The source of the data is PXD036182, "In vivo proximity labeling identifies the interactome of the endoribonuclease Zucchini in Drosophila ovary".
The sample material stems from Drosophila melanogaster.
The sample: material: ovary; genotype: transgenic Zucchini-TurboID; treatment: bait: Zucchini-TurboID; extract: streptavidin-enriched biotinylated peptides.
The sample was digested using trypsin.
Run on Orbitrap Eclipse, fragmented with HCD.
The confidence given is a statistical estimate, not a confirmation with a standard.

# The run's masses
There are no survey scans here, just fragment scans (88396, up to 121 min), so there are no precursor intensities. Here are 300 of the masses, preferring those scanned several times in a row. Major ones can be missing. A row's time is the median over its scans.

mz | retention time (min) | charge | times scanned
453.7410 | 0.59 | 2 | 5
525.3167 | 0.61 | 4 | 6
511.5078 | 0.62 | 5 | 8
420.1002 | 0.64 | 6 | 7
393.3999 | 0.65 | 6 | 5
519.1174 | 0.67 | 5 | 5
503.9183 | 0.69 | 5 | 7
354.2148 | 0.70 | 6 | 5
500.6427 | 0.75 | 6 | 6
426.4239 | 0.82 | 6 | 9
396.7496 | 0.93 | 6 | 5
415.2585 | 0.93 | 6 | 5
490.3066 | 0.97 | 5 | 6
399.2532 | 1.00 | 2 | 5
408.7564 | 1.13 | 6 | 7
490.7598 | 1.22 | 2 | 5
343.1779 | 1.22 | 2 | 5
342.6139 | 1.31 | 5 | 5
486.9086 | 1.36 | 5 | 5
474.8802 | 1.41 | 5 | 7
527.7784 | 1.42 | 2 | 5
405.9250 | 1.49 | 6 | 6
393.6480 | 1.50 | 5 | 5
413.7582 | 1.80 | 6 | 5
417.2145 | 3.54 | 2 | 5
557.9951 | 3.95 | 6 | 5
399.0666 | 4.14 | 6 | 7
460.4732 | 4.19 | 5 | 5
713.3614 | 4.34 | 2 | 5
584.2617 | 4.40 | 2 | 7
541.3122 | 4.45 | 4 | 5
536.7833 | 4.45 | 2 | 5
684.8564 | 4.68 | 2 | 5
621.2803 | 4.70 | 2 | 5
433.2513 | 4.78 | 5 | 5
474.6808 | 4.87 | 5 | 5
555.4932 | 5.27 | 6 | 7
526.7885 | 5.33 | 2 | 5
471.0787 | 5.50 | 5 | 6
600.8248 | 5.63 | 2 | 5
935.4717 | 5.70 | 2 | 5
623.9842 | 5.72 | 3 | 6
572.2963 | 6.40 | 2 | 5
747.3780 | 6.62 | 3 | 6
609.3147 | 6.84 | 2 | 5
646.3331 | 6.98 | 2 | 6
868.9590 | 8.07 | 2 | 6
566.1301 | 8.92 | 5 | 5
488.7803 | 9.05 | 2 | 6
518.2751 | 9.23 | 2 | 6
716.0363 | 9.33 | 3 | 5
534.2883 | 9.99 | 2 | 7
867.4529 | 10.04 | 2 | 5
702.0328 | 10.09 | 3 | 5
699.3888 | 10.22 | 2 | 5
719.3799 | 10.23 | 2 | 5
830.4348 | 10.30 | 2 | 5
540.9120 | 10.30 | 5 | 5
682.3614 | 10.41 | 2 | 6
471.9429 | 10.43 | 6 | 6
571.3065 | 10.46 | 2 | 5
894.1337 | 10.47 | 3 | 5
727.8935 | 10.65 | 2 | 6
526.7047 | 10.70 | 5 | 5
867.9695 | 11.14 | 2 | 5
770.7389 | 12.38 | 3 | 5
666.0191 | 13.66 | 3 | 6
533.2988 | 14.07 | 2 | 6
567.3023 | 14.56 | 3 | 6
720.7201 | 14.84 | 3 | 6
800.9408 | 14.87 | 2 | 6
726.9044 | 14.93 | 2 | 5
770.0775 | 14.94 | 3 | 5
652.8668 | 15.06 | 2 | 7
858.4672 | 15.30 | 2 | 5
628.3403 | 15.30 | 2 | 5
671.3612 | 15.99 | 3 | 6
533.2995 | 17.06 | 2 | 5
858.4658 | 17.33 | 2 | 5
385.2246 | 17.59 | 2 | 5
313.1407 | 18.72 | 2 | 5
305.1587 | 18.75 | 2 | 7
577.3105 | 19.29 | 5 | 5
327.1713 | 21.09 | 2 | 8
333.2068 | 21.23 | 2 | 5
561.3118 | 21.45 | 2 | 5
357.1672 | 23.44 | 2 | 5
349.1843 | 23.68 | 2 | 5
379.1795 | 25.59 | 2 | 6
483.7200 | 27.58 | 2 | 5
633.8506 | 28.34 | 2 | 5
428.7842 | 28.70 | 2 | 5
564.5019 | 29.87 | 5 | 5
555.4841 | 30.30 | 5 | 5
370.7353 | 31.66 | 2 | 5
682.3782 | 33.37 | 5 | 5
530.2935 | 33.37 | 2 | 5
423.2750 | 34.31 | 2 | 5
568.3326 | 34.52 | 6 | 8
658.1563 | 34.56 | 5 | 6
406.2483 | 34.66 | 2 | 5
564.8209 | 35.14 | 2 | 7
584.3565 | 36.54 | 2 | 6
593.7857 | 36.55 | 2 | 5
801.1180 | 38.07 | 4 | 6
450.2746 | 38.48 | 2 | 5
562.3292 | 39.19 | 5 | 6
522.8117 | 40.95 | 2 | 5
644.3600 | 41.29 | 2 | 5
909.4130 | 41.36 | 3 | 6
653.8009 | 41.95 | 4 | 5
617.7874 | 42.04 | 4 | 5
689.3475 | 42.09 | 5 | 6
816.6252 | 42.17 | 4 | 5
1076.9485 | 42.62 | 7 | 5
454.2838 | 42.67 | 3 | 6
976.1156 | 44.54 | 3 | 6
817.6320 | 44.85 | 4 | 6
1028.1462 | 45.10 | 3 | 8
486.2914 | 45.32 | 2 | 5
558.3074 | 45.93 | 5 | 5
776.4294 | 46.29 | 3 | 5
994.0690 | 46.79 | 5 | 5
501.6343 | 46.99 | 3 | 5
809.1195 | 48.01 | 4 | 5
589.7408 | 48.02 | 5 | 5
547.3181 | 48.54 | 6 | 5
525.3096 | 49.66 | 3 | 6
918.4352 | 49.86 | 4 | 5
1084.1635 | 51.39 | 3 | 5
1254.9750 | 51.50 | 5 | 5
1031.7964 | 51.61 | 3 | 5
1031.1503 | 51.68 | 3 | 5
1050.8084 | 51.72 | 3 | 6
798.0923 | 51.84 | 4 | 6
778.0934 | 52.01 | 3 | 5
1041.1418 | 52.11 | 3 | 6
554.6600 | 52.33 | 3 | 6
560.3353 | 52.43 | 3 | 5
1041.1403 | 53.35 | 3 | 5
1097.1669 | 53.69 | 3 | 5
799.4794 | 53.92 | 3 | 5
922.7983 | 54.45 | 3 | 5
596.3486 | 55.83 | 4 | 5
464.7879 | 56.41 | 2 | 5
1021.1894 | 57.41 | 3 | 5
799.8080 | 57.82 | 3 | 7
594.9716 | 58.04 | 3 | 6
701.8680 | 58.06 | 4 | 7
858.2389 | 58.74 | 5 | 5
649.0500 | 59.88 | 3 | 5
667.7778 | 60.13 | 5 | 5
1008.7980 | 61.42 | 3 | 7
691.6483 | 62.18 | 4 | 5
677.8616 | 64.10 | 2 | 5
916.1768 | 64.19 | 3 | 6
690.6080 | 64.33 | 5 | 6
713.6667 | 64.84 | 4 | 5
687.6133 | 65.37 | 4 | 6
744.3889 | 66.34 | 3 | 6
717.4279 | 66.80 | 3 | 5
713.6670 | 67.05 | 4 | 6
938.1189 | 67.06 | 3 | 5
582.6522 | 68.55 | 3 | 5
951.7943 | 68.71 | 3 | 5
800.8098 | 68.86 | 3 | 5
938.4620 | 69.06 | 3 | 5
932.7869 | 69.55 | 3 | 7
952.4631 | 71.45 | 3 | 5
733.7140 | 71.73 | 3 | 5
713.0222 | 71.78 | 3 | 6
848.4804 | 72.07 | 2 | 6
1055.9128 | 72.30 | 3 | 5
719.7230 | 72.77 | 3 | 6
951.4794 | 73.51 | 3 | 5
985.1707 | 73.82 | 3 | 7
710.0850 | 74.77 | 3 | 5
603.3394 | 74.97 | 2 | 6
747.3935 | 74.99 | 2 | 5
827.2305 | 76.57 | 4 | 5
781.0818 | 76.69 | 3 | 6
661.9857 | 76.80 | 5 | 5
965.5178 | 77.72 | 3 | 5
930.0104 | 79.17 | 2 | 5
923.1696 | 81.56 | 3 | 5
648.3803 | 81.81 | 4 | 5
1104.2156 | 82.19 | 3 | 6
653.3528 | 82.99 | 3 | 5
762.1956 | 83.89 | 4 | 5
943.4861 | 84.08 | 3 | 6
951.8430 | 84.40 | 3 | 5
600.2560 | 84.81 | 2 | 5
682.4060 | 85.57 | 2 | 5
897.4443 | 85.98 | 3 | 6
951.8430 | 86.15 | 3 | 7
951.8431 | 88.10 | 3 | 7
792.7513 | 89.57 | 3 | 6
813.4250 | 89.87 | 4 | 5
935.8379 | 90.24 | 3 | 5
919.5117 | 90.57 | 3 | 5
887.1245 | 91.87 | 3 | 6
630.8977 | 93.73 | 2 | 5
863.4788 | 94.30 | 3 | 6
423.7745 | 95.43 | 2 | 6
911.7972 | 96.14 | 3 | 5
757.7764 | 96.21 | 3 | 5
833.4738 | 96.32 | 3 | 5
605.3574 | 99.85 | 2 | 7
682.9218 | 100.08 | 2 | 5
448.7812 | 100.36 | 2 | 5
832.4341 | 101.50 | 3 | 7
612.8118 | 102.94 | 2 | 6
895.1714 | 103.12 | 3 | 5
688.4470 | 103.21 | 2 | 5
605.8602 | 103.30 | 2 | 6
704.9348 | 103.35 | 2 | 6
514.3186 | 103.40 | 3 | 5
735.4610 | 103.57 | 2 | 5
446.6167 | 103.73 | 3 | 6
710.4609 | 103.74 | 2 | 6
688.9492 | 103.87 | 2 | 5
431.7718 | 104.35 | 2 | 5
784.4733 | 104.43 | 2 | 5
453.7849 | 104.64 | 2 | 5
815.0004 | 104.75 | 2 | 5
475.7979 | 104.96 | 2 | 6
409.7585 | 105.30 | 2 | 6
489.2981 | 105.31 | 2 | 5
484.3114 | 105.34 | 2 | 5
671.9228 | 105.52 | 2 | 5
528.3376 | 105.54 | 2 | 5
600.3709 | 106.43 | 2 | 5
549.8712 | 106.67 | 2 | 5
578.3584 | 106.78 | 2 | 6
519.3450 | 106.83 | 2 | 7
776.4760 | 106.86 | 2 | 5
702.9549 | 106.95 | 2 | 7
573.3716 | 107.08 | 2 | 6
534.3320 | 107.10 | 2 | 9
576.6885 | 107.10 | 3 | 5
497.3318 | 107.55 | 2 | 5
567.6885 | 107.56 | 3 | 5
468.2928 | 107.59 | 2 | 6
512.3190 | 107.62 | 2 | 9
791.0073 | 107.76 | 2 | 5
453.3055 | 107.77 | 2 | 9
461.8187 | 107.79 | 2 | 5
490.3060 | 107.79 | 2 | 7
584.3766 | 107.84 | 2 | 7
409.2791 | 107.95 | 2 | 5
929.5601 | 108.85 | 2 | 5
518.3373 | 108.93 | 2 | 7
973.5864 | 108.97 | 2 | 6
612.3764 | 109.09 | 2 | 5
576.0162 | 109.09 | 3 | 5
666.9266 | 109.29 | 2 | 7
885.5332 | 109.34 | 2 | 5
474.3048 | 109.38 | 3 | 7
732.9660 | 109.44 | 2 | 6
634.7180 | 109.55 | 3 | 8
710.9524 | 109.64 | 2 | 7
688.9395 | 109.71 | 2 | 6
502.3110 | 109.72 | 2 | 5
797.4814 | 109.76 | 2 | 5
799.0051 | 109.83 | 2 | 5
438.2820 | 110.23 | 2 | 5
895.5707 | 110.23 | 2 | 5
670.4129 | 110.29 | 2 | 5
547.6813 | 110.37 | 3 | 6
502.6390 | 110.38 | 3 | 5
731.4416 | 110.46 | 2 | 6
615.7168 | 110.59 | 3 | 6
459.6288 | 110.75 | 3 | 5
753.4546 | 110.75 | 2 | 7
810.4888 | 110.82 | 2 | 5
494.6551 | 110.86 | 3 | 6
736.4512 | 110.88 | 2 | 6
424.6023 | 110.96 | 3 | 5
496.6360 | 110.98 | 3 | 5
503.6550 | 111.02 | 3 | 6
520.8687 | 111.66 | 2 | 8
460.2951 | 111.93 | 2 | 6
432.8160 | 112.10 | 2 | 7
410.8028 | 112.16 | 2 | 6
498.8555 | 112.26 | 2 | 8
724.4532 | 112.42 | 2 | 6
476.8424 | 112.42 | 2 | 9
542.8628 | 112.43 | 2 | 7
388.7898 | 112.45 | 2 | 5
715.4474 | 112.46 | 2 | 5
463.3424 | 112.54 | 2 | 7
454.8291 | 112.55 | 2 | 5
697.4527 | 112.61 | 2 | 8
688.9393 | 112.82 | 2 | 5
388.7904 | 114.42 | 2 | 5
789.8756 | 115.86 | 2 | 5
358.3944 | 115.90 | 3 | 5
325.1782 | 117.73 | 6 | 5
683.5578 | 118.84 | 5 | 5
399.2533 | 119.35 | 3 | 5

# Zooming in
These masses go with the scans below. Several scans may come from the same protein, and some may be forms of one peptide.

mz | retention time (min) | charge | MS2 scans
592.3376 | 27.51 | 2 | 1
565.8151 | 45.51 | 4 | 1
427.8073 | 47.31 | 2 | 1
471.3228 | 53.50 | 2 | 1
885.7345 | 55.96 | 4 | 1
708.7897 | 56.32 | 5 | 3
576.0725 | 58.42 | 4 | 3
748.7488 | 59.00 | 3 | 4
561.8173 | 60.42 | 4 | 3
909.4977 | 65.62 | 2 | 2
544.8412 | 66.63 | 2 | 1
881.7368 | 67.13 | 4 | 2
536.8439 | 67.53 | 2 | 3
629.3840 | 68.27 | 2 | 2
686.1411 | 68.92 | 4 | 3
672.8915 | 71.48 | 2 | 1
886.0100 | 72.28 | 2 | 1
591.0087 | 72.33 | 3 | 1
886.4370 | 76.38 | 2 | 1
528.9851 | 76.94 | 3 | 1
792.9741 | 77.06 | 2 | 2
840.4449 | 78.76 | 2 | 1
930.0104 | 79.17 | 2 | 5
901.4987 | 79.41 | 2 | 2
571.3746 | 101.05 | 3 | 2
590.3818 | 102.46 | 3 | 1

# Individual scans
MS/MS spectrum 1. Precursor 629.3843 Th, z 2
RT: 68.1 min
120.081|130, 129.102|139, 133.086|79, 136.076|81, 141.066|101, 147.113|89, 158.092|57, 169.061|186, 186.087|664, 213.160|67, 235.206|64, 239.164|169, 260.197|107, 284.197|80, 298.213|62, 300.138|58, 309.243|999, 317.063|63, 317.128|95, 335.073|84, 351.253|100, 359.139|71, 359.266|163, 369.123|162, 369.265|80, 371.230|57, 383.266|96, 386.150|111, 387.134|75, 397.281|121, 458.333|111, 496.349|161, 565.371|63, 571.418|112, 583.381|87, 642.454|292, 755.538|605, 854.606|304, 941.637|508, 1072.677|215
Peak labels: 147.113 y1 +K; 260.197 y2 +L; 359.266 y3 +V; 458.333 y4 +V; 571.418 y5 +L; 642.454 y6 +A; 755.538 y7 +L; 854.606 y8 +V; 941.637 y9 +S; 1072.677 y10 +M; 186.087 b2 +AN; 317.128 b3 +M; 129.102 y1-H2O; 169.061 b2-NH3; 386.150 b4-H2O; 387.134 b4-NH3; 158.092 a2; 213.160 VL internal; 284.197 VLA internal; 298.213 LAL internal; 371.230 SVLA internal; 383.266 ALVV internal; 397.281 VLAL internal
Putative peptide: ANMSVLALVVLK (confidence 0.99)
Source protein: Small ribosomal subunit protein eS6 (RpS6, P29327)

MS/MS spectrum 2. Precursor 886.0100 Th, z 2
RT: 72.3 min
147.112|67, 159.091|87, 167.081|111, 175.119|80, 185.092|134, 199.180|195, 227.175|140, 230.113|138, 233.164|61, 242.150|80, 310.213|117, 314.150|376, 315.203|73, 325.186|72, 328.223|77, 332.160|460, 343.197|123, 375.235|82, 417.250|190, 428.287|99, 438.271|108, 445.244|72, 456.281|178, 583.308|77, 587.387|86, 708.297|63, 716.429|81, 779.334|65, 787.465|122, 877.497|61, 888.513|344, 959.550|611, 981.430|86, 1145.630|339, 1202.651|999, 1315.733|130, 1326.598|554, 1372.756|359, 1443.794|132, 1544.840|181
Peak labels: 175.119 y1 +R; 375.235 y3 +LS; 587.387 y5 +VI; 716.429 y6 +E; 787.465 y7 +A; 888.513 y8 +T; 959.550 y9 +A; 1145.630 y10 +W; 1202.651 y11 +G; 1315.733 y12 +L; 1372.756 y13 +G; 1443.794 y14 +A; 1544.840 y15 +T; 227.175 b2 +LI; 328.223 b3 +T; 456.281 b5 +AG; 310.213 b3-H2O; 438.271 b5-H2O; 199.180 a2; 428.287 a5; 877.497 precursor-NH3(2+); 230.113 TAG internal; 242.150 AGL internal; 343.197 ITAG internal; 159.091 immonium W
Putative peptide: LITAGLGWATAEVILSR (confidence 0.99)
Source protein: BOS complex subunit TMEM147 (anon-35Fc, Q9V3I6)

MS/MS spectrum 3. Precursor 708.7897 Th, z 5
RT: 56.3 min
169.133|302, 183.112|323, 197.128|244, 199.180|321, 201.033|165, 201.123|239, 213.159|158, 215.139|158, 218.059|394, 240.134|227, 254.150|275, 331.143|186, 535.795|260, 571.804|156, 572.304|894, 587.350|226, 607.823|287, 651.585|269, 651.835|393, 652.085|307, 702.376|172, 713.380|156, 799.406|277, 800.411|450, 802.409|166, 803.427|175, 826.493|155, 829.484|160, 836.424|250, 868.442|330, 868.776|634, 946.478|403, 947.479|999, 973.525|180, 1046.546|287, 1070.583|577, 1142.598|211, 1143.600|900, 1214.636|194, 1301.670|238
Peak labels: 587.350 y5; 702.376 y6 +D; 803.427 y7 +T; 973.525 y9 +GL; 1070.583 y10 +P; 535.795 y10(2+); 826.493 y23(3+); 218.059 b2 +GC(+57.02); 331.143 b3 +I
Putative peptide: GC(+57.02)IVDANM(+15.99)SVLALVVLKKGEKDIPGLTDTTIPR (confidence 0.90)
Source protein: Small ribosomal subunit protein eS6 (RpS6, P29327)

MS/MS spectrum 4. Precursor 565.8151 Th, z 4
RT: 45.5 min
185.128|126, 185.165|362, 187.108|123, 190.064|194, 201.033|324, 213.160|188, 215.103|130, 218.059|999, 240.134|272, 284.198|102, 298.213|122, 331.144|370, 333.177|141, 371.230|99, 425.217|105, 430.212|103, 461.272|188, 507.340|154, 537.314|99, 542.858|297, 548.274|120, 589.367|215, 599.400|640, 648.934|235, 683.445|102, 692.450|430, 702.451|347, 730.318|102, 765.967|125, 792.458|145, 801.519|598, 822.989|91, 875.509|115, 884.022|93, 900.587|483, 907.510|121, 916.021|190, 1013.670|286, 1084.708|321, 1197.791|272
Peak labels: 333.177 y3 +GEK; 461.272 y4 +K; 589.367 y5 +K; 702.451 y6 +L; 801.519 y7 +V; 900.587 y8 +V; 1013.670 y9 +L; 507.340 y9(2+); 1084.708 y10 +A; 542.858 y10(2+); 1197.791 y11 +L; 599.400 y11(2+); 648.934 y12(2+) +V; 692.450 y13(2+) +S; 765.967 y14(2+) +M(+15.99); 822.989 y15(2+) +N; 916.021 y17(2+) +DA; 218.059 b2 +GC(+57.02); 331.144 b3 +I; 430.212 b4 +V; 730.318 b7 +DAN; 683.445 y13-H2O(2+); 884.022 y17-CH4SO(2+); 907.510 y17-NH3(2+); 190.064 a2; 185.128 LA internal; 185.165 IV-CO internal; 187.108 SV internal; 213.160 IV internal; 215.103 VD internal; 284.198 VLA internal; 298.213 LAL internal; 371.230 SVLA internal
Putative peptide: GC(+57.02)IVDANM(+15.99)SVLALVVLKKGEK (confidence 0.99)
Source protein: Small ribosomal subunit protein eS6 (RpS6, P29327)

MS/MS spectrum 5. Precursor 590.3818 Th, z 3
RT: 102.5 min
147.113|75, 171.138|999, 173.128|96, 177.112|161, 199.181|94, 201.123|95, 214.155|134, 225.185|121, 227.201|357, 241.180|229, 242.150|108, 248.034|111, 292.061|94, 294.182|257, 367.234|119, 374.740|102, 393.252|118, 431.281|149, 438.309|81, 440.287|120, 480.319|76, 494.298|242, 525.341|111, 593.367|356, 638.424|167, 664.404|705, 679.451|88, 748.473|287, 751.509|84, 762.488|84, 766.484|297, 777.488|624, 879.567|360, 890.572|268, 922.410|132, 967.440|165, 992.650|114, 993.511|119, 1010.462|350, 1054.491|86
Peak labels: 147.113 y1 +K; 294.182 y2 +F; 393.252 y3 +V; 494.298 y4 +T; 593.367 y5 +V; 664.404 y6 +A; 777.488 y7 +L; 890.572 y8 +L; 242.150 b2 +(+57.02)-AL; 679.451 b6; 766.484 b7 +S; 879.567 b8 +L; 440.287 b8(2+); 992.650 b9 +L; 638.424 b12(2+) +LAV; 177.112 b3-NH3(2+); 748.473 b7-H2O; 374.740 b7-H2O(2+); 431.281 b8-H2O(2+); 214.155 a2; 173.128 SL-CO internal; 201.123 SL internal; 438.309 KPLV internal
Putative peptide: (+57.02)-ALKPLVSLLLAVTVFK (confidence 0.50); or ALK(+57.02)PLVSLLLAVTVFK (confidence 0.05)
Source protein: BOS complex subunit TMEM147 (anon-35Fc, Q9V3I6), if the peptide is right

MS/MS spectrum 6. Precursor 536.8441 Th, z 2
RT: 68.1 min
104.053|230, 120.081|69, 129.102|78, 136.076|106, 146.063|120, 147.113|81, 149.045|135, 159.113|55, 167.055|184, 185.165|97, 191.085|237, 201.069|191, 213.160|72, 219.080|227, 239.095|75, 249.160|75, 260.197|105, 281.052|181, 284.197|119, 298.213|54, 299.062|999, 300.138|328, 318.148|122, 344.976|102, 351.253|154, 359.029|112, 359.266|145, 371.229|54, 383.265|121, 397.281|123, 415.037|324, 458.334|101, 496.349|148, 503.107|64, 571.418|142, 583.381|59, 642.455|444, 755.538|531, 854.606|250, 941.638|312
Against scan 1, the neutral mass is about 185.08 Da lighter. Recurring here: scan 1's y2, y3, y4, y5, y6, y7, y8 and y9.
Peak labels: 147.113 y1 +K; 260.197 y2 +L; 359.266 y3 +V; 458.334 y4 +V; 571.418 y5 +L; 642.455 y6 +A; 755.538 y7 +L; 854.606 y8 +V; 941.638 y9 +S; 219.080 b2 +MS; 318.148 b3 +V; 129.102 y1-H2O; 201.069 b2-H2O; 300.138 b3-H2O; 191.085 a2; 185.165 VL-CO internal; 213.160 VL internal; 284.197 VLA internal; 298.213 LAL internal; 371.229 SVLA internal; 383.265 ALVV internal; 397.281 VLAL internal; 104.053 immonium M
Putative peptide: MSVLALVVLK (confidence 0.99)
Source protein: Small ribosomal subunit protein eS6 (RpS6, P29327)

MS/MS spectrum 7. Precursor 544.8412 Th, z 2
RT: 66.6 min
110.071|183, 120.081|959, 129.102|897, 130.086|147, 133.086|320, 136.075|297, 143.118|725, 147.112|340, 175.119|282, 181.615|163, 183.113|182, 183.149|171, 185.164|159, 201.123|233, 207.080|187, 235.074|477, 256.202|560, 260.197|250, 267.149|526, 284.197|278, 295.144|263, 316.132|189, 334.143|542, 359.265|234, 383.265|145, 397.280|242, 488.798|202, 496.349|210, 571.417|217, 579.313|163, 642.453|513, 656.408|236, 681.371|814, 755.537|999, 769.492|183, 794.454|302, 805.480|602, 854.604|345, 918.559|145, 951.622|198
Relative to scan 6, this peptide measures about 15.99 Da heavier. Shared peaks include scan 6's y1, y2, y3, y5, y6, y7 and y8. Moved by the same mass: that scan's b2 to 235.074, b3 to 334.143.
Peak labels: 147.112 y1 +K; 260.197 y2 +L; 359.265 y3 +V; 571.417 y5 +LV; 642.453 y6 +A; 755.537 y7 +L; 854.604 y8 +V; 235.074 b2 +M(+15.99)S; 334.143 b3 +V; 129.102 y1-H2O; 130.086 y1-NH3; 316.132 b3-H2O; 207.080 a2; 284.197 VLA internal; 383.265 ALVV internal; 397.280 VLAL internal
Putative peptide: M(+15.99)SVLALVVLK (confidence 0.99)
Source protein: Small ribosomal subunit protein eS6 (RpS6, P29327)

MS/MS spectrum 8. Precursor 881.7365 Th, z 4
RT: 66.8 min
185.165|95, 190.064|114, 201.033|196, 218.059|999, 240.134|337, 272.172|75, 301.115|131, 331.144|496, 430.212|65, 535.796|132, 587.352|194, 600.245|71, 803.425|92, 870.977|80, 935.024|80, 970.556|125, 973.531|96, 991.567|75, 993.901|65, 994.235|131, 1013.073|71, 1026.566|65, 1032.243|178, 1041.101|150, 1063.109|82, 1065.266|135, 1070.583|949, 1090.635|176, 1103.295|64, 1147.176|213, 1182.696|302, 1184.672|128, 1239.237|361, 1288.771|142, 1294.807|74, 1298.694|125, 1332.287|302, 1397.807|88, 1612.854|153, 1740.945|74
Relative to scan 3, the neutral mass is about 16.00 Da lighter. Shared peaks include scan 3's b2, b3, y5, y7, y9, y10 and y10(2+).
Peak labels: 272.172 y2 +PR; 587.352 y5 +TTI; 803.425 y7 +TD; 973.531 y9 +GL; 1070.583 y10 +P; 535.796 y10(2+); 1298.694 y12 +DI; 1612.854 y15 +GEK; 1740.945 y16 +K; 870.977 y16(2+); 935.024 y17(2+) +K; 991.567 y18(2+) +L; 1041.101 y19(2+) +V; 1090.635 y20(2+) +V; 1147.176 y21(2+) +L; 1182.696 y22(2+) +A; 1239.237 y23(2+) +L; 1288.771 y24(2+) +V; 1332.287 y25(2+) +S; 1397.807 y26(2+) +M; 993.901 y28(3+) +AN; 1032.243 y29(3+) +D; 1065.266 y30(3+) +V; 218.059 b2 +GC(+57.02); 331.144 b3 +I; 430.212 b4 +V; 190.064 a2; 301.115 DAN internal; 994.235 y28(3+) M+1
Putative peptide: GC(+57.02)IVDANMSVLALVVLKKGEKDIPGLTDTTIPR (confidence 0.99)
Source protein: Small ribosomal subunit protein eS6 (RpS6, P29327)

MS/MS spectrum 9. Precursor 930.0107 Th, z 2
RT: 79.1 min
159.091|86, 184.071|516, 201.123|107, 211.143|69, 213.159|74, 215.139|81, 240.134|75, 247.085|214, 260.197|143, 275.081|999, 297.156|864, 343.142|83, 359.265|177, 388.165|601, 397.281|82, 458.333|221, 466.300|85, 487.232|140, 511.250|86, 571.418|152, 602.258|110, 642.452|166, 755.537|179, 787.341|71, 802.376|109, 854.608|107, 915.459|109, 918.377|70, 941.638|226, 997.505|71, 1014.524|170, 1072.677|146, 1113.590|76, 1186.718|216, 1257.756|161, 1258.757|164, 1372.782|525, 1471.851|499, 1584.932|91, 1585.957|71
Against scan 1, the neutral mass is about 601.25 Da heavier. Shared peaks include that scan's y3, y4, y5, y6, y7, y8, y9 and y10. Moved by the same mass: that scan's b2 to 787.341 (b7 here), b3 to 918.377 (b8 here).
Peak labels: 260.197 y2 +LK; 359.265 y3 +V; 458.333 y4 +V; 571.418 y5 +L; 642.452 y6 +A; 755.537 y7 +L; 854.608 y8 +V; 941.638 y9 +S; 1072.677 y10 +M; 1186.718 y11 +N; 1257.756 y12 +A; 1372.782 y13 +D; 1471.851 y14 +V; 1584.932 y15 +I; 275.081 b2 +(+57.02)-GC(+57.02); 388.165 b3 +I; 487.232 b4 +V; 602.258 b5 +D; 787.341 b7 +AN; 918.377 b8 +M; 247.085 a2; 213.159 IV internal; 397.281 VLAL internal; 1258.757 y12 M+1
Putative peptide: (+57.02)-GC(+57.02)IVDANMSVLALVVLK (confidence 0.90)
Source protein: Small ribosomal subunit protein eS6 (RpS6, P29327)

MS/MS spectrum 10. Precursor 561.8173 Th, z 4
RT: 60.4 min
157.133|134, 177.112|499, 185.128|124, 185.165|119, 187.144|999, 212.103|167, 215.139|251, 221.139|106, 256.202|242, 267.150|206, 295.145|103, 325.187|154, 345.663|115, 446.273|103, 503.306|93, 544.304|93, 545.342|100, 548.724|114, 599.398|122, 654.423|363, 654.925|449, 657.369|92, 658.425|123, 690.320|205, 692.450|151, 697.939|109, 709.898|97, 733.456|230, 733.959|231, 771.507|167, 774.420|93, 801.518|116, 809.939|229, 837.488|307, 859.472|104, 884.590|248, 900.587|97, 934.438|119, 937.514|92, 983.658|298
Against scan 4, this peptide measures about 15.99 Da lighter. Recurring here: that scan's y7, y8, y11(2+) and y13(2+).
Peak labels: 801.518 y7; 900.587 y8 +V; 599.398 y11(2+) +LAL; 692.450 y13(2+) +SV
Putative peptide: GC(+57.02)IVDANMSVLALVVLKKGEK (confidence 0.60)
Source protein: Small ribosomal subunit protein eS6 (RpS6, P29327), if the peptide is right

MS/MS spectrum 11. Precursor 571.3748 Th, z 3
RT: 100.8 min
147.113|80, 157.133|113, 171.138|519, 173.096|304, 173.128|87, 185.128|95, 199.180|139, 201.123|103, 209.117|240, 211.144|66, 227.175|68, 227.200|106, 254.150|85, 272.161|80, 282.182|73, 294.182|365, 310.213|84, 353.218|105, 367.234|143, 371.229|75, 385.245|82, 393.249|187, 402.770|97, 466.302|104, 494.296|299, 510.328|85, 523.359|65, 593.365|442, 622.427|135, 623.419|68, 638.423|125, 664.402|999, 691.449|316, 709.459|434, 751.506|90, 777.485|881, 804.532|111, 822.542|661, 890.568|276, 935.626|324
Peak labels: 147.113 y1 +K; 294.182 y2 +F; 393.249 y3 +V; 494.296 y4 +T; 593.365 y5 +V; 664.402 y6 +A; 777.485 y7 +L; 890.568 y8 +L; 185.128 b2 +AL; 523.359 b5 +KPL; 622.427 b6 +V; 709.459 b7 +S; 822.542 b8 +L; 935.626 b9 +L; 691.449 b7-H2O; 804.532 b8-H2O; 402.770 b8-H2O(2+); 157.133 a2; 173.128 SL-CO internal; 199.180 LL-CO internal; 201.123 SL internal; 211.144 PL internal; 227.175 LL internal; 254.150 AVT-H2O internal; 272.161 AVT internal; 310.213 PLV internal; 371.229 AVTV internal; 385.245 LAVT internal; 510.328 PLVSL internal
Putative peptide: ALKPLVSLLLAVTVFK (confidence 0.99)
Source protein: BOS complex subunit TMEM147 (anon-35Fc, Q9V3I6)

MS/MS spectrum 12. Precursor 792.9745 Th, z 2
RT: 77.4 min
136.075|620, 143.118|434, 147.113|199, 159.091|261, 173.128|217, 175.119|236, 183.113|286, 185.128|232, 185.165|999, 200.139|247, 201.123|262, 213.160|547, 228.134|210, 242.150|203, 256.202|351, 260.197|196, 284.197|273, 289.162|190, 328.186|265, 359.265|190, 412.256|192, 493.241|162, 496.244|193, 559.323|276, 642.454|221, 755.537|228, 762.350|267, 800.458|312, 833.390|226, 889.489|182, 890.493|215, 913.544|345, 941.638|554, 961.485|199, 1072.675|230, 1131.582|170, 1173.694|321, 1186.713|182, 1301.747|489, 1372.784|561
Compared with scan 9, the neutral mass is about 274.07 Da lighter. Shared peaks include that scan's y2, y3, y6, y7, y9, y10, y11 and y13. Shifted by that mass: scan 9's b4 to 213.160 (b2 here), b5 to 328.186 (b3 here).
Peak labels: 147.113 y1 +K; 260.197 y2 +L; 359.265 y3 +V; 642.454 y6 +ALV; 755.537 y7 +L; 941.638 y9 +SV; 1072.675 y10 +M; 1186.713 y11 +N; 1372.784 y13 +DA; 213.160 b2 +IV; 328.186 b3 +D; 496.244 b5-NH3; 185.165 a2; 284.197 VLA internal
Putative peptide: IVDANMSVLALVVLK (confidence 0.99)
Source protein: Small ribosomal subunit protein eS6 (RpS6, P29327)

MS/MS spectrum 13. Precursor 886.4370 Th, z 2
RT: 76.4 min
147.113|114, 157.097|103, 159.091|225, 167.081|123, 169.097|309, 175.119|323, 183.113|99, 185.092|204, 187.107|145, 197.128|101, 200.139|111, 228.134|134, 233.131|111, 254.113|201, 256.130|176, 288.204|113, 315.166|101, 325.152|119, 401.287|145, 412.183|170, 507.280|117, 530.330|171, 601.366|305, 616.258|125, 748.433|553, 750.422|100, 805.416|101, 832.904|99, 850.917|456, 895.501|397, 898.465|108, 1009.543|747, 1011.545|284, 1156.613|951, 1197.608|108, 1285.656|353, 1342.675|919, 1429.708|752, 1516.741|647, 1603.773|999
Peak labels: 175.119 y1 +R; 288.204 y2 +L; 401.287 y3 +I; 530.330 y4 +E; 601.366 y5 +A; 748.433 y6 +F; 895.501 y7 +F; 1009.543 y8 +N; 1156.613 y9 +F; 1285.656 y10 +E; 1342.675 y11 +G; 1429.708 y12 +S; 1516.741 y13 +S; 1603.773 y14 +S; 850.917 y15(2+) +P; 169.097 b2 +AP; 256.130 b3 +S; 616.258 b7; 325.152 b4-H2O; 412.183 b5-H2O; 228.134 a3; 157.097 PS-CO internal; 167.081 PS-H2O internal; 185.092 PS internal
Putative peptide: APSSSGEFNFFAEILR (confidence 0.99)
Source protein: BOS complex subunit TMEM147 (anon-35Fc, Q9V3I6)

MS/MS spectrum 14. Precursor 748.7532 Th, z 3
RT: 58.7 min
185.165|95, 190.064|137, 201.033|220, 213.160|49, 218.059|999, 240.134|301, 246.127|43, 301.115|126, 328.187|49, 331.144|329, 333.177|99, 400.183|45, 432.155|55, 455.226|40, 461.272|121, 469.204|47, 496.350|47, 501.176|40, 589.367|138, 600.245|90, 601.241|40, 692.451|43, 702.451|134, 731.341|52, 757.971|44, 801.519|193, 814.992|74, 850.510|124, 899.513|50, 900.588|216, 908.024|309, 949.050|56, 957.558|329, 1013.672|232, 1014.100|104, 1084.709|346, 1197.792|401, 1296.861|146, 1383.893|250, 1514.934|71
Relative to scan 4, this peptide measures about 15.99 Da lighter. The peaks in common include scan 4's y5, y6, y7, y8, y9, y10, y11 and y13(2+). Shifted by that mass, divided by the ion's charge: scan 4's y14(2+) to 757.971, y15(2+) to 814.992, y17(2+) to 908.024.
Peak labels: 333.177 y3 +GEK; 461.272 y4 +K; 589.367 y5 +K; 702.451 y6 +L; 801.519 y7 +V; 900.588 y8 +V; 1013.672 y9 +L; 1084.709 y10 +A; 1197.792 y11 +L; 1296.861 y12 +V; 1383.893 y13 +S; 692.451 y13(2+); 1514.934 y14 +M; 757.971 y14(2+); 814.992 y15(2+) +N; 850.510 y16(2+) +A; 908.024 y17(2+) +D; 957.558 y18(2+) +V; 1014.100 y19(2+) +I; 218.059 b2 +GC(+57.02); 331.144 b3 +I; 899.513 y17-NH3(2+); 949.050 y18-NH3(2+); 190.064 a2; 185.165 IV-CO internal; 213.160 IV internal; 301.115 DAN internal; 328.187 IVD internal; 400.183 VDAN internal; 432.155 DANM internal
Putative peptide: GC(+57.02)IVDANMSVLALVVLKKGEK (confidence 0.99)
Source protein: Small ribosomal subunit protein eS6 (RpS6, P29327)

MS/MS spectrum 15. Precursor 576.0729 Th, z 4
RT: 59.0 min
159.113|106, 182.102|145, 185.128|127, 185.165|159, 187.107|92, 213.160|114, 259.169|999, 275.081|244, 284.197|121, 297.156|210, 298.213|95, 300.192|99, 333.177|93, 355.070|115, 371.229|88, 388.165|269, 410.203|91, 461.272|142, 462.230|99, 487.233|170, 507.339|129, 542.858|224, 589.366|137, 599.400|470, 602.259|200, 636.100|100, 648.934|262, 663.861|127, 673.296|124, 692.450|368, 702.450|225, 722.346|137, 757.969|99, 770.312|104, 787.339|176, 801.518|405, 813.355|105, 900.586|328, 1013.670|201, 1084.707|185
Relative to scan 14, the neutral mass is about 57.02 Da heavier. Shared peaks include that scan's y5, y6, y7, y8, y9, y10, y13(2+) and y14(2+). Moved by the same mass: that scan's b2 to 275.081, b3 to 388.165.
Peak labels: 333.177 y3 +GEK; 461.272 y4 +K; 589.366 y5 +K; 702.450 y6 +L; 801.518 y7 +V; 900.586 y8 +V; 1013.670 y9 +L; 507.339 y9(2+); 1084.707 y10 +A; 542.858 y10(2+); 599.400 y11(2+) +L; 648.934 y12(2+) +V; 692.450 y13(2+) +S; 757.969 y14(2+) +M; 275.081 b2 +(+57.02)-GC(+57.02); 388.165 b3 +I; 487.233 b4 +V; 602.259 b5 +D; 673.296 b6 +A; 787.339 b7 +N; 770.312 b7-NH3; 159.113 SV-CO internal; 185.128 LA internal; 185.165 IV-CO internal; 187.107 SV internal; 213.160 IV internal; 284.197 VLA internal; 298.213 LAL internal; 300.192 SVL internal; 371.229 SVLA internal
Putative peptide: (+57.02)-GC(+57.02)IVDANMSVLALVVLKKGEK (confidence 0.90)
Source protein: Small ribosomal subunit protein eS6 (RpS6, P29327)

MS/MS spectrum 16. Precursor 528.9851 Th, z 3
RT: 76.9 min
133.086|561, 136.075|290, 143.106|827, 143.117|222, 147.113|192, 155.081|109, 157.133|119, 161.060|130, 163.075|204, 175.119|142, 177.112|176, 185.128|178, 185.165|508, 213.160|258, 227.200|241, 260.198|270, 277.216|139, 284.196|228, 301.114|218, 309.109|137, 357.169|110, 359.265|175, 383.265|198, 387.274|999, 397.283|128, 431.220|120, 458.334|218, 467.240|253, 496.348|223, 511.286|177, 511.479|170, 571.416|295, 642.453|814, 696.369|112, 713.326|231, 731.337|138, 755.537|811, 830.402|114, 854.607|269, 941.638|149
The same neutral mass as scan 12, in a different charge state and at about the same time. Shared peaks include scan 12's b2, y1, y2, y3, y6, y7 and y9.
Peak labels: 147.113 y1 +K; 260.198 y2 +L; 359.265 y3 +V; 458.334 y4 +V; 571.416 y5 +L; 642.453 y6 +A; 755.537 y7 +L; 854.607 y8 +V; 941.638 y9 +S; 213.160 b2 +IV; 731.337 b7; 830.402 b8 +V; 713.326 b7-H2O; 185.165 a2; 157.133 LA-CO internal; 185.128 LA internal; 284.196 VLA internal; 301.114 DAN internal; 383.265 ALVV internal; 397.283 VLAL internal
Putative peptide: IVDANMSVLALVVLK (confidence 0.99)
Source protein: Small ribosomal subunit protein eS6 (RpS6, P29327)

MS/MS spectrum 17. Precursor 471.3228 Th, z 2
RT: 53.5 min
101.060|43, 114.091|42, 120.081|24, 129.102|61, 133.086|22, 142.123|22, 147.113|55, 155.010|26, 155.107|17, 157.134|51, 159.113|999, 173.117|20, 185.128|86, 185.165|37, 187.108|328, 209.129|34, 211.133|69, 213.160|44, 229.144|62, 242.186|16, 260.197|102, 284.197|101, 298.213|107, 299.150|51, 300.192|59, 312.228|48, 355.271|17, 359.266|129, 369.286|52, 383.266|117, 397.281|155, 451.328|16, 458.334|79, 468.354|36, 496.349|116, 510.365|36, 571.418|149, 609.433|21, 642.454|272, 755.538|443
Against scan 6, this peptide measures about 131.04 Da lighter. Shared peaks include that scan's y1, y2, y3, y4, y5, y6 and y7. Moved by the same mass: that scan's b3 to 187.108 (b2 here).
Peak labels: 147.113 y1 +K; 260.197 y2 +L; 359.266 y3 +V; 458.334 y4 +V; 571.418 y5 +L; 642.454 y6 +A; 755.538 y7 +L; 187.108 b2 +SV; 300.192 b3 +L; 129.102 y1-H2O; 242.186 y2-H2O; 159.113 a2; 157.134 LA-CO internal; 185.128 LA internal; 185.165 VL-CO internal; 213.160 VL internal; 284.197 VLA internal; 298.213 LAL internal; 312.228 LVV internal; 383.266 ALVV internal; 397.281 VLAL internal
Putative peptide: SVLALVVLK (confidence 0.99)
Source protein: Small ribosomal subunit protein eS6 (RpS6, P29327)

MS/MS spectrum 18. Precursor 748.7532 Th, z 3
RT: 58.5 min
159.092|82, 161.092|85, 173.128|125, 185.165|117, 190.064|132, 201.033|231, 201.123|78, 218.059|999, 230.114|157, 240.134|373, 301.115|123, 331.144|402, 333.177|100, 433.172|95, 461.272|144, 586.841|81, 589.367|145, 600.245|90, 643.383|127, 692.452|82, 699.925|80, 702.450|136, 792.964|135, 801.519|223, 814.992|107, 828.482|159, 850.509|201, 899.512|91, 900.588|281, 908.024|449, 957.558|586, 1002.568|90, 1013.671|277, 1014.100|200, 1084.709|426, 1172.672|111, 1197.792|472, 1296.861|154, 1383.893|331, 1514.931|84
The same precursor as scan 14 and at about the same time. Shared peaks include that scan's y13, y13(2+), y14, y15(2+), y16(2+), y17(2+), y18(2+) and y19(2+).
Peak labels: 333.177 y3 +GEK; 461.272 y4 +K; 589.367 y5 +K; 702.450 y6 +L; 801.519 y7 +V; 900.588 y8 +V; 1013.671 y9 +L; 1084.709 y10 +A; 1197.792 y11 +L; 1296.861 y12 +V; 1383.893 y13 +S; 692.452 y13(2+); 1514.931 y14 +M; 814.992 y15(2+) +N; 850.509 y16(2+) +A; 908.024 y17(2+) +D; 957.558 y18(2+) +V; 1014.100 y19(2+) +I; 218.059 b2 +GC(+57.02); 331.144 b3 +I; 899.512 y17-NH3(2+); 190.064 a2; 301.115 DAN internal
Putative peptide: GC(+57.02)IVDANMSVLALVVLKKGEK (confidence 0.99)
Source protein: Small ribosomal subunit protein eS6 (RpS6, P29327)

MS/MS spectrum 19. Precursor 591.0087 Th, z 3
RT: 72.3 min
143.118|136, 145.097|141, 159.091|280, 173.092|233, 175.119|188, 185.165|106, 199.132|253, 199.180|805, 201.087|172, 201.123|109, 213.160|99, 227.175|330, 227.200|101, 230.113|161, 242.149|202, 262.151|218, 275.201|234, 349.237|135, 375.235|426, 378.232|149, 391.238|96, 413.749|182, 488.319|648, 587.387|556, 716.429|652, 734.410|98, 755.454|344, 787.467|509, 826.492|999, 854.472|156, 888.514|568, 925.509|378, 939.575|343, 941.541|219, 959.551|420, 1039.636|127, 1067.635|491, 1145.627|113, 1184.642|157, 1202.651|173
Same neutral mass as scan 2, in a different charge state and at about the same time. Recurring here: that scan's y3, y5, y6, y7, y8, y9, y10 and y11.
Peak labels: 175.119 y1 +R; 262.151 y2 +S; 375.235 y3 +L; 488.319 y4 +I; 587.387 y5 +V; 716.429 y6 +E; 787.467 y7 +A; 888.514 y8 +T; 959.551 y9 +A; 1145.627 y10 +W; 1202.651 y11 +G; 227.175 b2 +LI; 941.541 y9-H2O; 199.180 a2; 145.097 TA-CO internal; 173.092 TA internal; 185.165 VI-CO internal; 201.087 AE internal; 201.123 LS internal; 213.160 VI internal; 230.113 TAG internal; 242.149 AGL internal; 159.091 immonium W
Putative peptide: LITAGLGWATAEVILSR (confidence 0.99)
Source protein: BOS complex subunit TMEM147 (anon-35Fc, Q9V3I6)

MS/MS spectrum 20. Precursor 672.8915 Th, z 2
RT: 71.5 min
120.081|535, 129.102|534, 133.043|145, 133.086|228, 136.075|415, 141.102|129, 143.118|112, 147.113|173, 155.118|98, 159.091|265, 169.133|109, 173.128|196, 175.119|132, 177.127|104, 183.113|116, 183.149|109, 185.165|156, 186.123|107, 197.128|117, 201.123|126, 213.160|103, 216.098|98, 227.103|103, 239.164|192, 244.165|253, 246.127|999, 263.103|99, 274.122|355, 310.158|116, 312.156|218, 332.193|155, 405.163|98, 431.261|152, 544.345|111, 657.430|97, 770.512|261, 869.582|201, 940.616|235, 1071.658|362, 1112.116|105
Peak labels: 147.113 y1 +K; 332.193 y3 +GQ; 431.261 y4 +V; 544.345 y5 +L; 657.430 y6 +L; 770.512 y7 +L; 869.582 y8 +V; 940.616 y9 +A; 1071.658 y10 +M; 274.122 b2 +C(+57.02)I; 405.163 b3 +M; 129.102 y1-H2O; 133.043 a1; 246.127 a2; 185.165 VL-CO internal; 213.160 VL internal
Putative peptide: C(+57.02)IMAVLLLVGQK (confidence 0.99)
Source protein: GH14326p (Dmel\CG3045, Q9W282)

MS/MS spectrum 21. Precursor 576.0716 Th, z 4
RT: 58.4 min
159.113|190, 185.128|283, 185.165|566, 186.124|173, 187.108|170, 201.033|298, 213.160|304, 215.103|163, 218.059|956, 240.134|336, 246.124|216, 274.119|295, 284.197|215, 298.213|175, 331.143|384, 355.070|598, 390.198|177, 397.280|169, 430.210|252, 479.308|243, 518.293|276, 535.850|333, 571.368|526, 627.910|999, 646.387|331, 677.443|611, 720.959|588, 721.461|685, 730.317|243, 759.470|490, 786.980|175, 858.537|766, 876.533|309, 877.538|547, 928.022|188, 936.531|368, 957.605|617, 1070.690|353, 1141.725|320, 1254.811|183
Compared with scan 14, the neutral mass is about 57.02 Da heavier. The peaks in common include scan 14's b2 and b3. Shifted by that mass: that scan's y3 to 390.198, y4 to 518.293, y5 to 646.387, y6 to 759.470, y7 to 858.537.
Peak labels: 390.198 y3 +GEK(+57.02); 518.293 y4 +K; 646.387 y5 +K; 759.470 y6 +L; 858.537 y7 +V; 957.605 y8 +V; 479.308 y8(2+); 1070.690 y9 +L; 535.850 y9(2+); 1141.725 y10 +A; 571.368 y10(2+); 1254.811 y11 +L; 627.910 y11(2+); 677.443 y12(2+) +V; 720.959 y13(2+) +S; 936.531 y17(2+); 218.059 b2 +GC(+57.02); 331.143 b3 +I; 430.210 b4 +V; 730.317 b7 +DAN; 186.124 y1-H2O; 187.108 y1-NH3; 928.022 y17-NH3(2+); 185.128 LA internal; 185.165 IV-CO internal; 213.160 IV internal; 215.103 VD internal; 274.119 C(+57.02)I internal; 284.197 VLA internal; 298.213 LAL internal; 397.280 VLAL internal; 721.461 y13(2+) M+1
Putative peptide: GC(+57.02)IVDANMSVLALVVLKKGEK(+57.02) (confidence 0.60); or GC(+57.02)IVDANMSVLALVVLKKGE(+57.02)K (confidence 0.10)
Source protein: Small ribosomal subunit protein eS6 (RpS6, P29327), if the peptide is right

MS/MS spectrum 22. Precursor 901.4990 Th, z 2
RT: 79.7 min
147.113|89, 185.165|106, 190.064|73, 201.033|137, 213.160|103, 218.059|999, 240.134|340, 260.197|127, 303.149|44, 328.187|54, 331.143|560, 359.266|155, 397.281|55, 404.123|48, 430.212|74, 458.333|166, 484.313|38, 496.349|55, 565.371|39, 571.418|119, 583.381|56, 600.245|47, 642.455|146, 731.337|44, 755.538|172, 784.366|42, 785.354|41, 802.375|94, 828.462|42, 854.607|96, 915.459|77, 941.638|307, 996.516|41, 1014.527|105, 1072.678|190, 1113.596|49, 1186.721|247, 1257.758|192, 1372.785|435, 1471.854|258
Relative to scan 9, this peptide measures about 57.02 Da lighter. The peaks in common include scan 9's y7, y8, y9, y10, y11, y12, y13 and y14. Moved by the same mass: that scan's b2 to 218.059, b3 to 331.143, b4 to 430.212.
Peak labels: 147.113 y1 +K; 260.197 y2 +L; 359.266 y3 +V; 458.333 y4 +V; 571.418 y5 +L; 642.455 y6 +A; 755.538 y7 +L; 854.607 y8 +V; 941.638 y9 +S; 1072.678 y10 +M; 1186.721 y11 +N; 1257.758 y12 +A; 1372.785 y13 +D; 1471.854 y14 +V; 218.059 b2 +GC(+57.02); 331.143 b3 +I; 430.212 b4 +V; 190.064 a2; 303.149 a3; 185.165 IV-CO internal; 213.160 IV internal; 328.187 IVD internal; 397.281 VLAL internal
Putative peptide: GC(+57.02)IVDANMSVLALVVLK (confidence 0.99)
Source protein: Small ribosomal subunit protein eS6 (RpS6, P29327)

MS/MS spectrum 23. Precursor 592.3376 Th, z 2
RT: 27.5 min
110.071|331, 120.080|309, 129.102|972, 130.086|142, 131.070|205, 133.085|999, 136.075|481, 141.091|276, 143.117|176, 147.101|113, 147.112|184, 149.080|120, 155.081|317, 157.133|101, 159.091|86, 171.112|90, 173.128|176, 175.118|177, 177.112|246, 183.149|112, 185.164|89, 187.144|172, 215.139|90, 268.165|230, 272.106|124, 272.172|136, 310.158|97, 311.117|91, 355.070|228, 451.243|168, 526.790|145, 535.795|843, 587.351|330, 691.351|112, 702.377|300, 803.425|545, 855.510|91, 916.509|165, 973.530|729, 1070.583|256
Relative to scan 8, this peptide measures about 2340.26 Da lighter. Shared peaks include that scan's y2, y5, y7, y9, y10 and y10(2+).
Peak labels: 175.118 y1 +R; 272.172 y2 +P; 587.351 y5 +TTI; 702.377 y6 +D; 803.425 y7 +T; 916.509 y8 +L; 973.530 y9 +G; 1070.583 y10 +P; 535.795 y10(2+); 268.165 b3 +IPG; 526.790 y10-H2O(2+); 183.149 a2
Putative peptide: IPGLTDTTIPR (confidence 0.99)
Source protein: Small ribosomal subunit protein eS6 (RpS6, P29327)

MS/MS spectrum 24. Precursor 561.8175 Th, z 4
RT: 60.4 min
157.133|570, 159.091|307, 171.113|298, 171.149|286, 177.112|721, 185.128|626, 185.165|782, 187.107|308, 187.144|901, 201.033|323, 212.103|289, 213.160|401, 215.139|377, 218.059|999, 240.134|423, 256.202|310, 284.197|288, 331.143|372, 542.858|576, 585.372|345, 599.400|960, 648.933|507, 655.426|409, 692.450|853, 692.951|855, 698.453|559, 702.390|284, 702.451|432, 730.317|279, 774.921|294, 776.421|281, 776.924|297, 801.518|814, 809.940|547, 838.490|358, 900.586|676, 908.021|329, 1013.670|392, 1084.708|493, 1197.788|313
The same neutral mass as scan 14, at another charge, but 2 min later. The peaks in common include that scan's y6, y7, y8, y9, y10, y11, y13(2+) and y17(2+).
Peak labels: 702.451 y6; 801.518 y7 +V; 900.586 y8 +V; 1013.670 y9 +L; 1084.708 y10 +A; 542.858 y10(2+); 1197.788 y11 +L; 599.400 y11(2+); 648.933 y12(2+) +V; 692.450 y13(2+) +S; 908.021 y17(2+); 218.059 b2 +GC(+57.02); 331.143 b3 +I; 730.317 b7; 157.133 LA-CO internal; 185.128 LA internal; 185.165 IV-CO internal; 187.107 SV internal; 213.160 IV internal; 284.197 VLA internal; 692.951 y13(2+) M+1
Putative peptide: GC(+57.02)IVDANMSVLALVVLKKGEK (confidence 0.99)
Source protein: Small ribosomal subunit protein eS6 (RpS6, P29327)

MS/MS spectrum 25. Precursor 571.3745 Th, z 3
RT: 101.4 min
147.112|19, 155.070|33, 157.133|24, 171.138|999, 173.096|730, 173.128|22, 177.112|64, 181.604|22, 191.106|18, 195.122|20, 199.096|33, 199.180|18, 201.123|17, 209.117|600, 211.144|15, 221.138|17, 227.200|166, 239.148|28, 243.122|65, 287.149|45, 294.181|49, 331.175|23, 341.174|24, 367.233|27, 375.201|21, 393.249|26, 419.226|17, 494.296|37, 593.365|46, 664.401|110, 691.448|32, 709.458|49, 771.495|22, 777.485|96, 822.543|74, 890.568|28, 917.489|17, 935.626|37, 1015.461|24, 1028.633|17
Same precursor as scan 11. Shared peaks include scan 11's y1, y2, y3, y4, y5, y6, y7 and y8.
Peak labels: 147.112 y1 +K; 294.181 y2 +F; 393.249 y3 +V; 494.296 y4 +T; 593.365 y5 +V; 664.401 y6 +A; 777.485 y7 +L; 890.568 y8 +L; 709.458 b7; 822.543 b8 +L; 935.626 b9 +L; 691.448 b7-H2O; 157.133 a2
Putative peptide: ALKPLVSLLLAVTVFK (confidence 0.99)
Source protein: BOS complex subunit TMEM147 (anon-35Fc, Q9V3I6)

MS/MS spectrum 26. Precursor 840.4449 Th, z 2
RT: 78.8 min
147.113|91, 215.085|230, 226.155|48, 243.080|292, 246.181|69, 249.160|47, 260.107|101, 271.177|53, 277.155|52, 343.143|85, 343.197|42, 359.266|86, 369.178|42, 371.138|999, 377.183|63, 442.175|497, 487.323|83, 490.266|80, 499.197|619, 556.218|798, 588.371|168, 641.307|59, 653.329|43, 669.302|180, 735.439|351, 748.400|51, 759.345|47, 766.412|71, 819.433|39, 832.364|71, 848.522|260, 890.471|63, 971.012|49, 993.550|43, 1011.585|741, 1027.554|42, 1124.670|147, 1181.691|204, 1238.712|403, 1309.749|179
Peak labels: 147.113 y1 +K; 246.181 y2 +V; 359.266 y3 +L; 487.323 y4 +Q; 588.371 y5 +T; 735.439 y6 +F; 848.522 y7 +I; 1011.585 y8 +Y; 1124.670 y9 +I; 1181.691 y10 +G; 1238.712 y11 +G; 1309.749 y12 +A; 243.080 b2 +C(+39.99)V; 371.138 b3 +Q; 442.175 b4 +A; 499.197 b5 +G; 556.218 b6 +G; 669.302 b7 +I; 832.364 b8 +Y; 215.085 a2; 343.143 a3; 641.307 a7; 249.160 IY-CO internal; 277.155 IY internal; 343.197 TQL internal; 377.183 FTQ internal; 490.266 IFTQ internal
Putative peptide: C(+39.99)VQAGGIYIFTQLVK (confidence 0.75)
Source protein: BOS complex subunit TMEM147 (anon-35Fc, Q9V3I6), if the peptide is right

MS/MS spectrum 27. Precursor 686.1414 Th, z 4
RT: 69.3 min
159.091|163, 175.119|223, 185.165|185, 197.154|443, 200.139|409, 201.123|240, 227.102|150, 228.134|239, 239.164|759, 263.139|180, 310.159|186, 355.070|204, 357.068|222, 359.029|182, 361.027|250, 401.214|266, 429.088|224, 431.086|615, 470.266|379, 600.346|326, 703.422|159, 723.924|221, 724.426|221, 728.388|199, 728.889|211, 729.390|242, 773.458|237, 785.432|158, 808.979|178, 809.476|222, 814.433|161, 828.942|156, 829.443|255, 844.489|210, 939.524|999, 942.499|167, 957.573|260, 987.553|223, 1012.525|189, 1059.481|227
Peak labels: 175.119 y1 +R; 987.553 y8; 723.924 y12(2+); 773.458 y13(2+) +V; 808.979 y14(2+) +A; 1012.525 b9; 724.426 y12(2+) M+1; 809.476 y14(2+) M+1
Putative peptide: DNKVVVLEDLAVAFKLKTQQVIDR (confidence 0.90)
Source protein: DDRGK domain-containing protein 1 (Ddrgk1, Q9VDD1)

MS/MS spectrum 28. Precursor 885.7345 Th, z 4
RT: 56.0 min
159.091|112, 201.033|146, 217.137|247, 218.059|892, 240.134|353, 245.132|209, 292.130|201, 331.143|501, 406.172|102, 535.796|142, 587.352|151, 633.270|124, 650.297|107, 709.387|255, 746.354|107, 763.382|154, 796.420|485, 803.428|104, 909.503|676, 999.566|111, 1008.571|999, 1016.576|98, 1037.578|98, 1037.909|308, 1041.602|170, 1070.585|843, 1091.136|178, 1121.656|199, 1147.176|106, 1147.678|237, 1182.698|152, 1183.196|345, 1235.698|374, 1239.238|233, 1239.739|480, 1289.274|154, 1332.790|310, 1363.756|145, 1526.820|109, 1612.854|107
The same neutral mass as scan 3, in a different charge state and at about the same time. Recurring here: scan 3's b2, b3, y5, y7, y10 and y10(2+).
Peak labels: 587.352 y5; 803.428 y7 +TD; 1070.585 y10 +PGL; 535.796 y10(2+); 1612.854 y15; 1147.176 y21(2+); 1182.698 y22(2+) +A; 1239.238 y23(2+) +L; 1037.578 y29(3+); 218.059 b2 +GC(+57.02); 331.143 b3 +I; 1037.909 y29(3+) M+1; 1147.678 y21(2+) M+1; 1183.196 y22(2+) M+1; 1239.739 y23(2+) M+1
Putative peptide: GC(+57.02)IVDANM(+15.99)SVLALVVLKKGEKDIPGLTDTTIPR (confidence 0.90)
Source protein: Small ribosomal subunit protein eS6 (RpS6, P29327)

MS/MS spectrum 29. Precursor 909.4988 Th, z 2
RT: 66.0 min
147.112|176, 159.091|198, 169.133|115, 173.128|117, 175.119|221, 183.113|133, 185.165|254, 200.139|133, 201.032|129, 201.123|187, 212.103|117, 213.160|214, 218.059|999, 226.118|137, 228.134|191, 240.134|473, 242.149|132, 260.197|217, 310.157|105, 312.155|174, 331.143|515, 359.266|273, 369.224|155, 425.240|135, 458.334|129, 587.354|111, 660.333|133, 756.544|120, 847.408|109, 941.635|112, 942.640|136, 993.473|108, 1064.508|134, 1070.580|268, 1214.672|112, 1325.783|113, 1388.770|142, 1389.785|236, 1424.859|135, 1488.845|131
Relative to scan 22, this peptide measures about 16.00 Da heavier. Shared peaks include that scan's b2, b3, y1, y2, y3, y4 and y9. Moved by the same mass: scan 22's y13 to 1388.770.
Peak labels: 147.112 y1 +K; 260.197 y2 +L; 359.266 y3 +V; 458.334 y4 +V; 941.635 y9; 1388.770 y13; 218.059 b2 +GC(+57.02); 331.143 b3 +I; 1389.785 y13 M+1
Putative peptide: GC(+57.02)IVDANM(+15.99)SVLALVVLK (confidence 0.99)
Source protein: Small ribosomal subunit protein eS6 (RpS6, P29327)

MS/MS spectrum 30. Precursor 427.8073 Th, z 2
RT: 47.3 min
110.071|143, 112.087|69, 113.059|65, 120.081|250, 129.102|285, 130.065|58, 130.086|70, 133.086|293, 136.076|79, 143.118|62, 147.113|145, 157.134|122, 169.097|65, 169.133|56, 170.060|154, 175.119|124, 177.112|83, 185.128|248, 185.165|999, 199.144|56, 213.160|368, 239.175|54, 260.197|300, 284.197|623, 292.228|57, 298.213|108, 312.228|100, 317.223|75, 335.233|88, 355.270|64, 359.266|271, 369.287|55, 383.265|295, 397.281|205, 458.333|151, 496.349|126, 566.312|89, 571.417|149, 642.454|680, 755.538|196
Against scan 17, the neutral mass is about 87.03 Da lighter. Recurring here: that scan's y1, y2, y3, y4, y5, y6 and y7. Moved by the same mass: scan 17's b3 to 213.160 (b2 here).
Peak labels: 147.113 y1 +K; 260.197 y2 +L; 359.266 y3 +V; 458.333 y4 +V; 571.417 y5 +L; 642.454 y6 +A; 755.538 y7 +L; 213.160 b2 +VL; 284.197 b3 +A; 397.281 b4 +L; 496.349 b5 +V; 129.102 y1-H2O; 130.086 y1-NH3; 185.165 a2; 369.287 a4; 157.134 LA-CO internal; 185.128 LA internal; 199.144 VV internal; 298.213 LAL internal; 312.228 LVV internal; 383.265 ALVV internal
Putative peptide: VLALVVLK (confidence 0.99)
Source protein: Small ribosomal subunit protein eS6 (RpS6, P29327)

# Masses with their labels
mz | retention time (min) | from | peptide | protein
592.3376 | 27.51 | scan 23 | IPGLTDTTIPR | RpS6
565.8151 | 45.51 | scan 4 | GC(+57.02)IVDANM(+15.99)SVLALVVLKKGEK | RpS6
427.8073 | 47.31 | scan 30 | VLALVVLK | RpS6
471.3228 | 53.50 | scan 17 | SVLALVVLK | RpS6
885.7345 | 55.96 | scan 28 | GC(+57.02)IVDANM(+15.99)SVLALVVLKKGEKDIPGLTDTTIPR | RpS6
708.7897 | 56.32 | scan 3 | GC(+57.02)IVDANM(+15.99)SVLALVVLKKGEKDIPGLTDTTIPR | RpS6
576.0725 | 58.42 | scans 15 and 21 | (+57.02)-GC(+57.02)IVDANMSVLALVVLKKGEK | RpS6
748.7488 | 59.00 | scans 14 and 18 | GC(+57.02)IVDANMSVLALVVLKKGEK | RpS6
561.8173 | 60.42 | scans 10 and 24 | GC(+57.02)IVDANMSVLALVVLKKGEK | RpS6
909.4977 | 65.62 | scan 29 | GC(+57.02)IVDANM(+15.99)SVLALVVLK | RpS6
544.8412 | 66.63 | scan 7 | M(+15.99)SVLALVVLK | RpS6
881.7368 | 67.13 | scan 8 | GC(+57.02)IVDANMSVLALVVLKKGEKDIPGLTDTTIPR | RpS6
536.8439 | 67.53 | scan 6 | MSVLALVVLK | RpS6
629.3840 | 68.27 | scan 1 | ANMSVLALVVLK | RpS6
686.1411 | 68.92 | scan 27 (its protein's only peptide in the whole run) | DNKVVVLEDLAVAFKLKTQQVIDR | Ddrgk1 (rests on one peptide)
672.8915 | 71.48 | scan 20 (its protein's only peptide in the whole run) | C(+57.02)IMAVLLLVGQK | GH14326p (Q9W282) (rests on one peptide)
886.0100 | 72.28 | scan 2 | LITAGLGWATAEVILSR | anon-35Fc
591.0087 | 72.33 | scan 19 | LITAGLGWATAEVILSR | anon-35Fc
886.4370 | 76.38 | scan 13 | APSSSGEFNFFAEILR | anon-35Fc
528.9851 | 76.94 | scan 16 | IVDANMSVLALVVLK | RpS6
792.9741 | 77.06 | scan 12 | IVDANMSVLALVVLK | RpS6
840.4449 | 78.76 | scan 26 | C(+39.99)VQAGGIYIFTQLVK (uncertain) | anon-35Fc, if the peptide is right
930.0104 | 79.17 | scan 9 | (+57.02)-GC(+57.02)IVDANMSVLALVVLK | RpS6
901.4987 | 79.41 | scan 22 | GC(+57.02)IVDANMSVLALVVLK | RpS6
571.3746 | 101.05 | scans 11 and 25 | ALKPLVSLLLAVTVFK | anon-35Fc
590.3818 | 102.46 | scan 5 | (+57.02)-ALKPLVSLLLAVTVFK (only a guess) | anon-35Fc, if the peptide is right

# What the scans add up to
- Scans 1, 3, 4, 6, 7, 8, 9, 12, 14, 15, 16, 17, 18, 22, 23, 24, 28, 29 and 30: 9 peptides of Small ribosomal subunit protein eS6 (RpS6, P29327). These scans cover residues 99-131 of its 248 residues. Scans 10 and 21 may belong here too.
- Scans 2, 11, 13, 19 and 25: 3 peptides of BOS complex subunit TMEM147 (anon-35Fc, Q9V3I6). These scans cover residues 60-75, 101-117 and 166-181 of its 227 residues. Scans 5 and 26 may belong here too.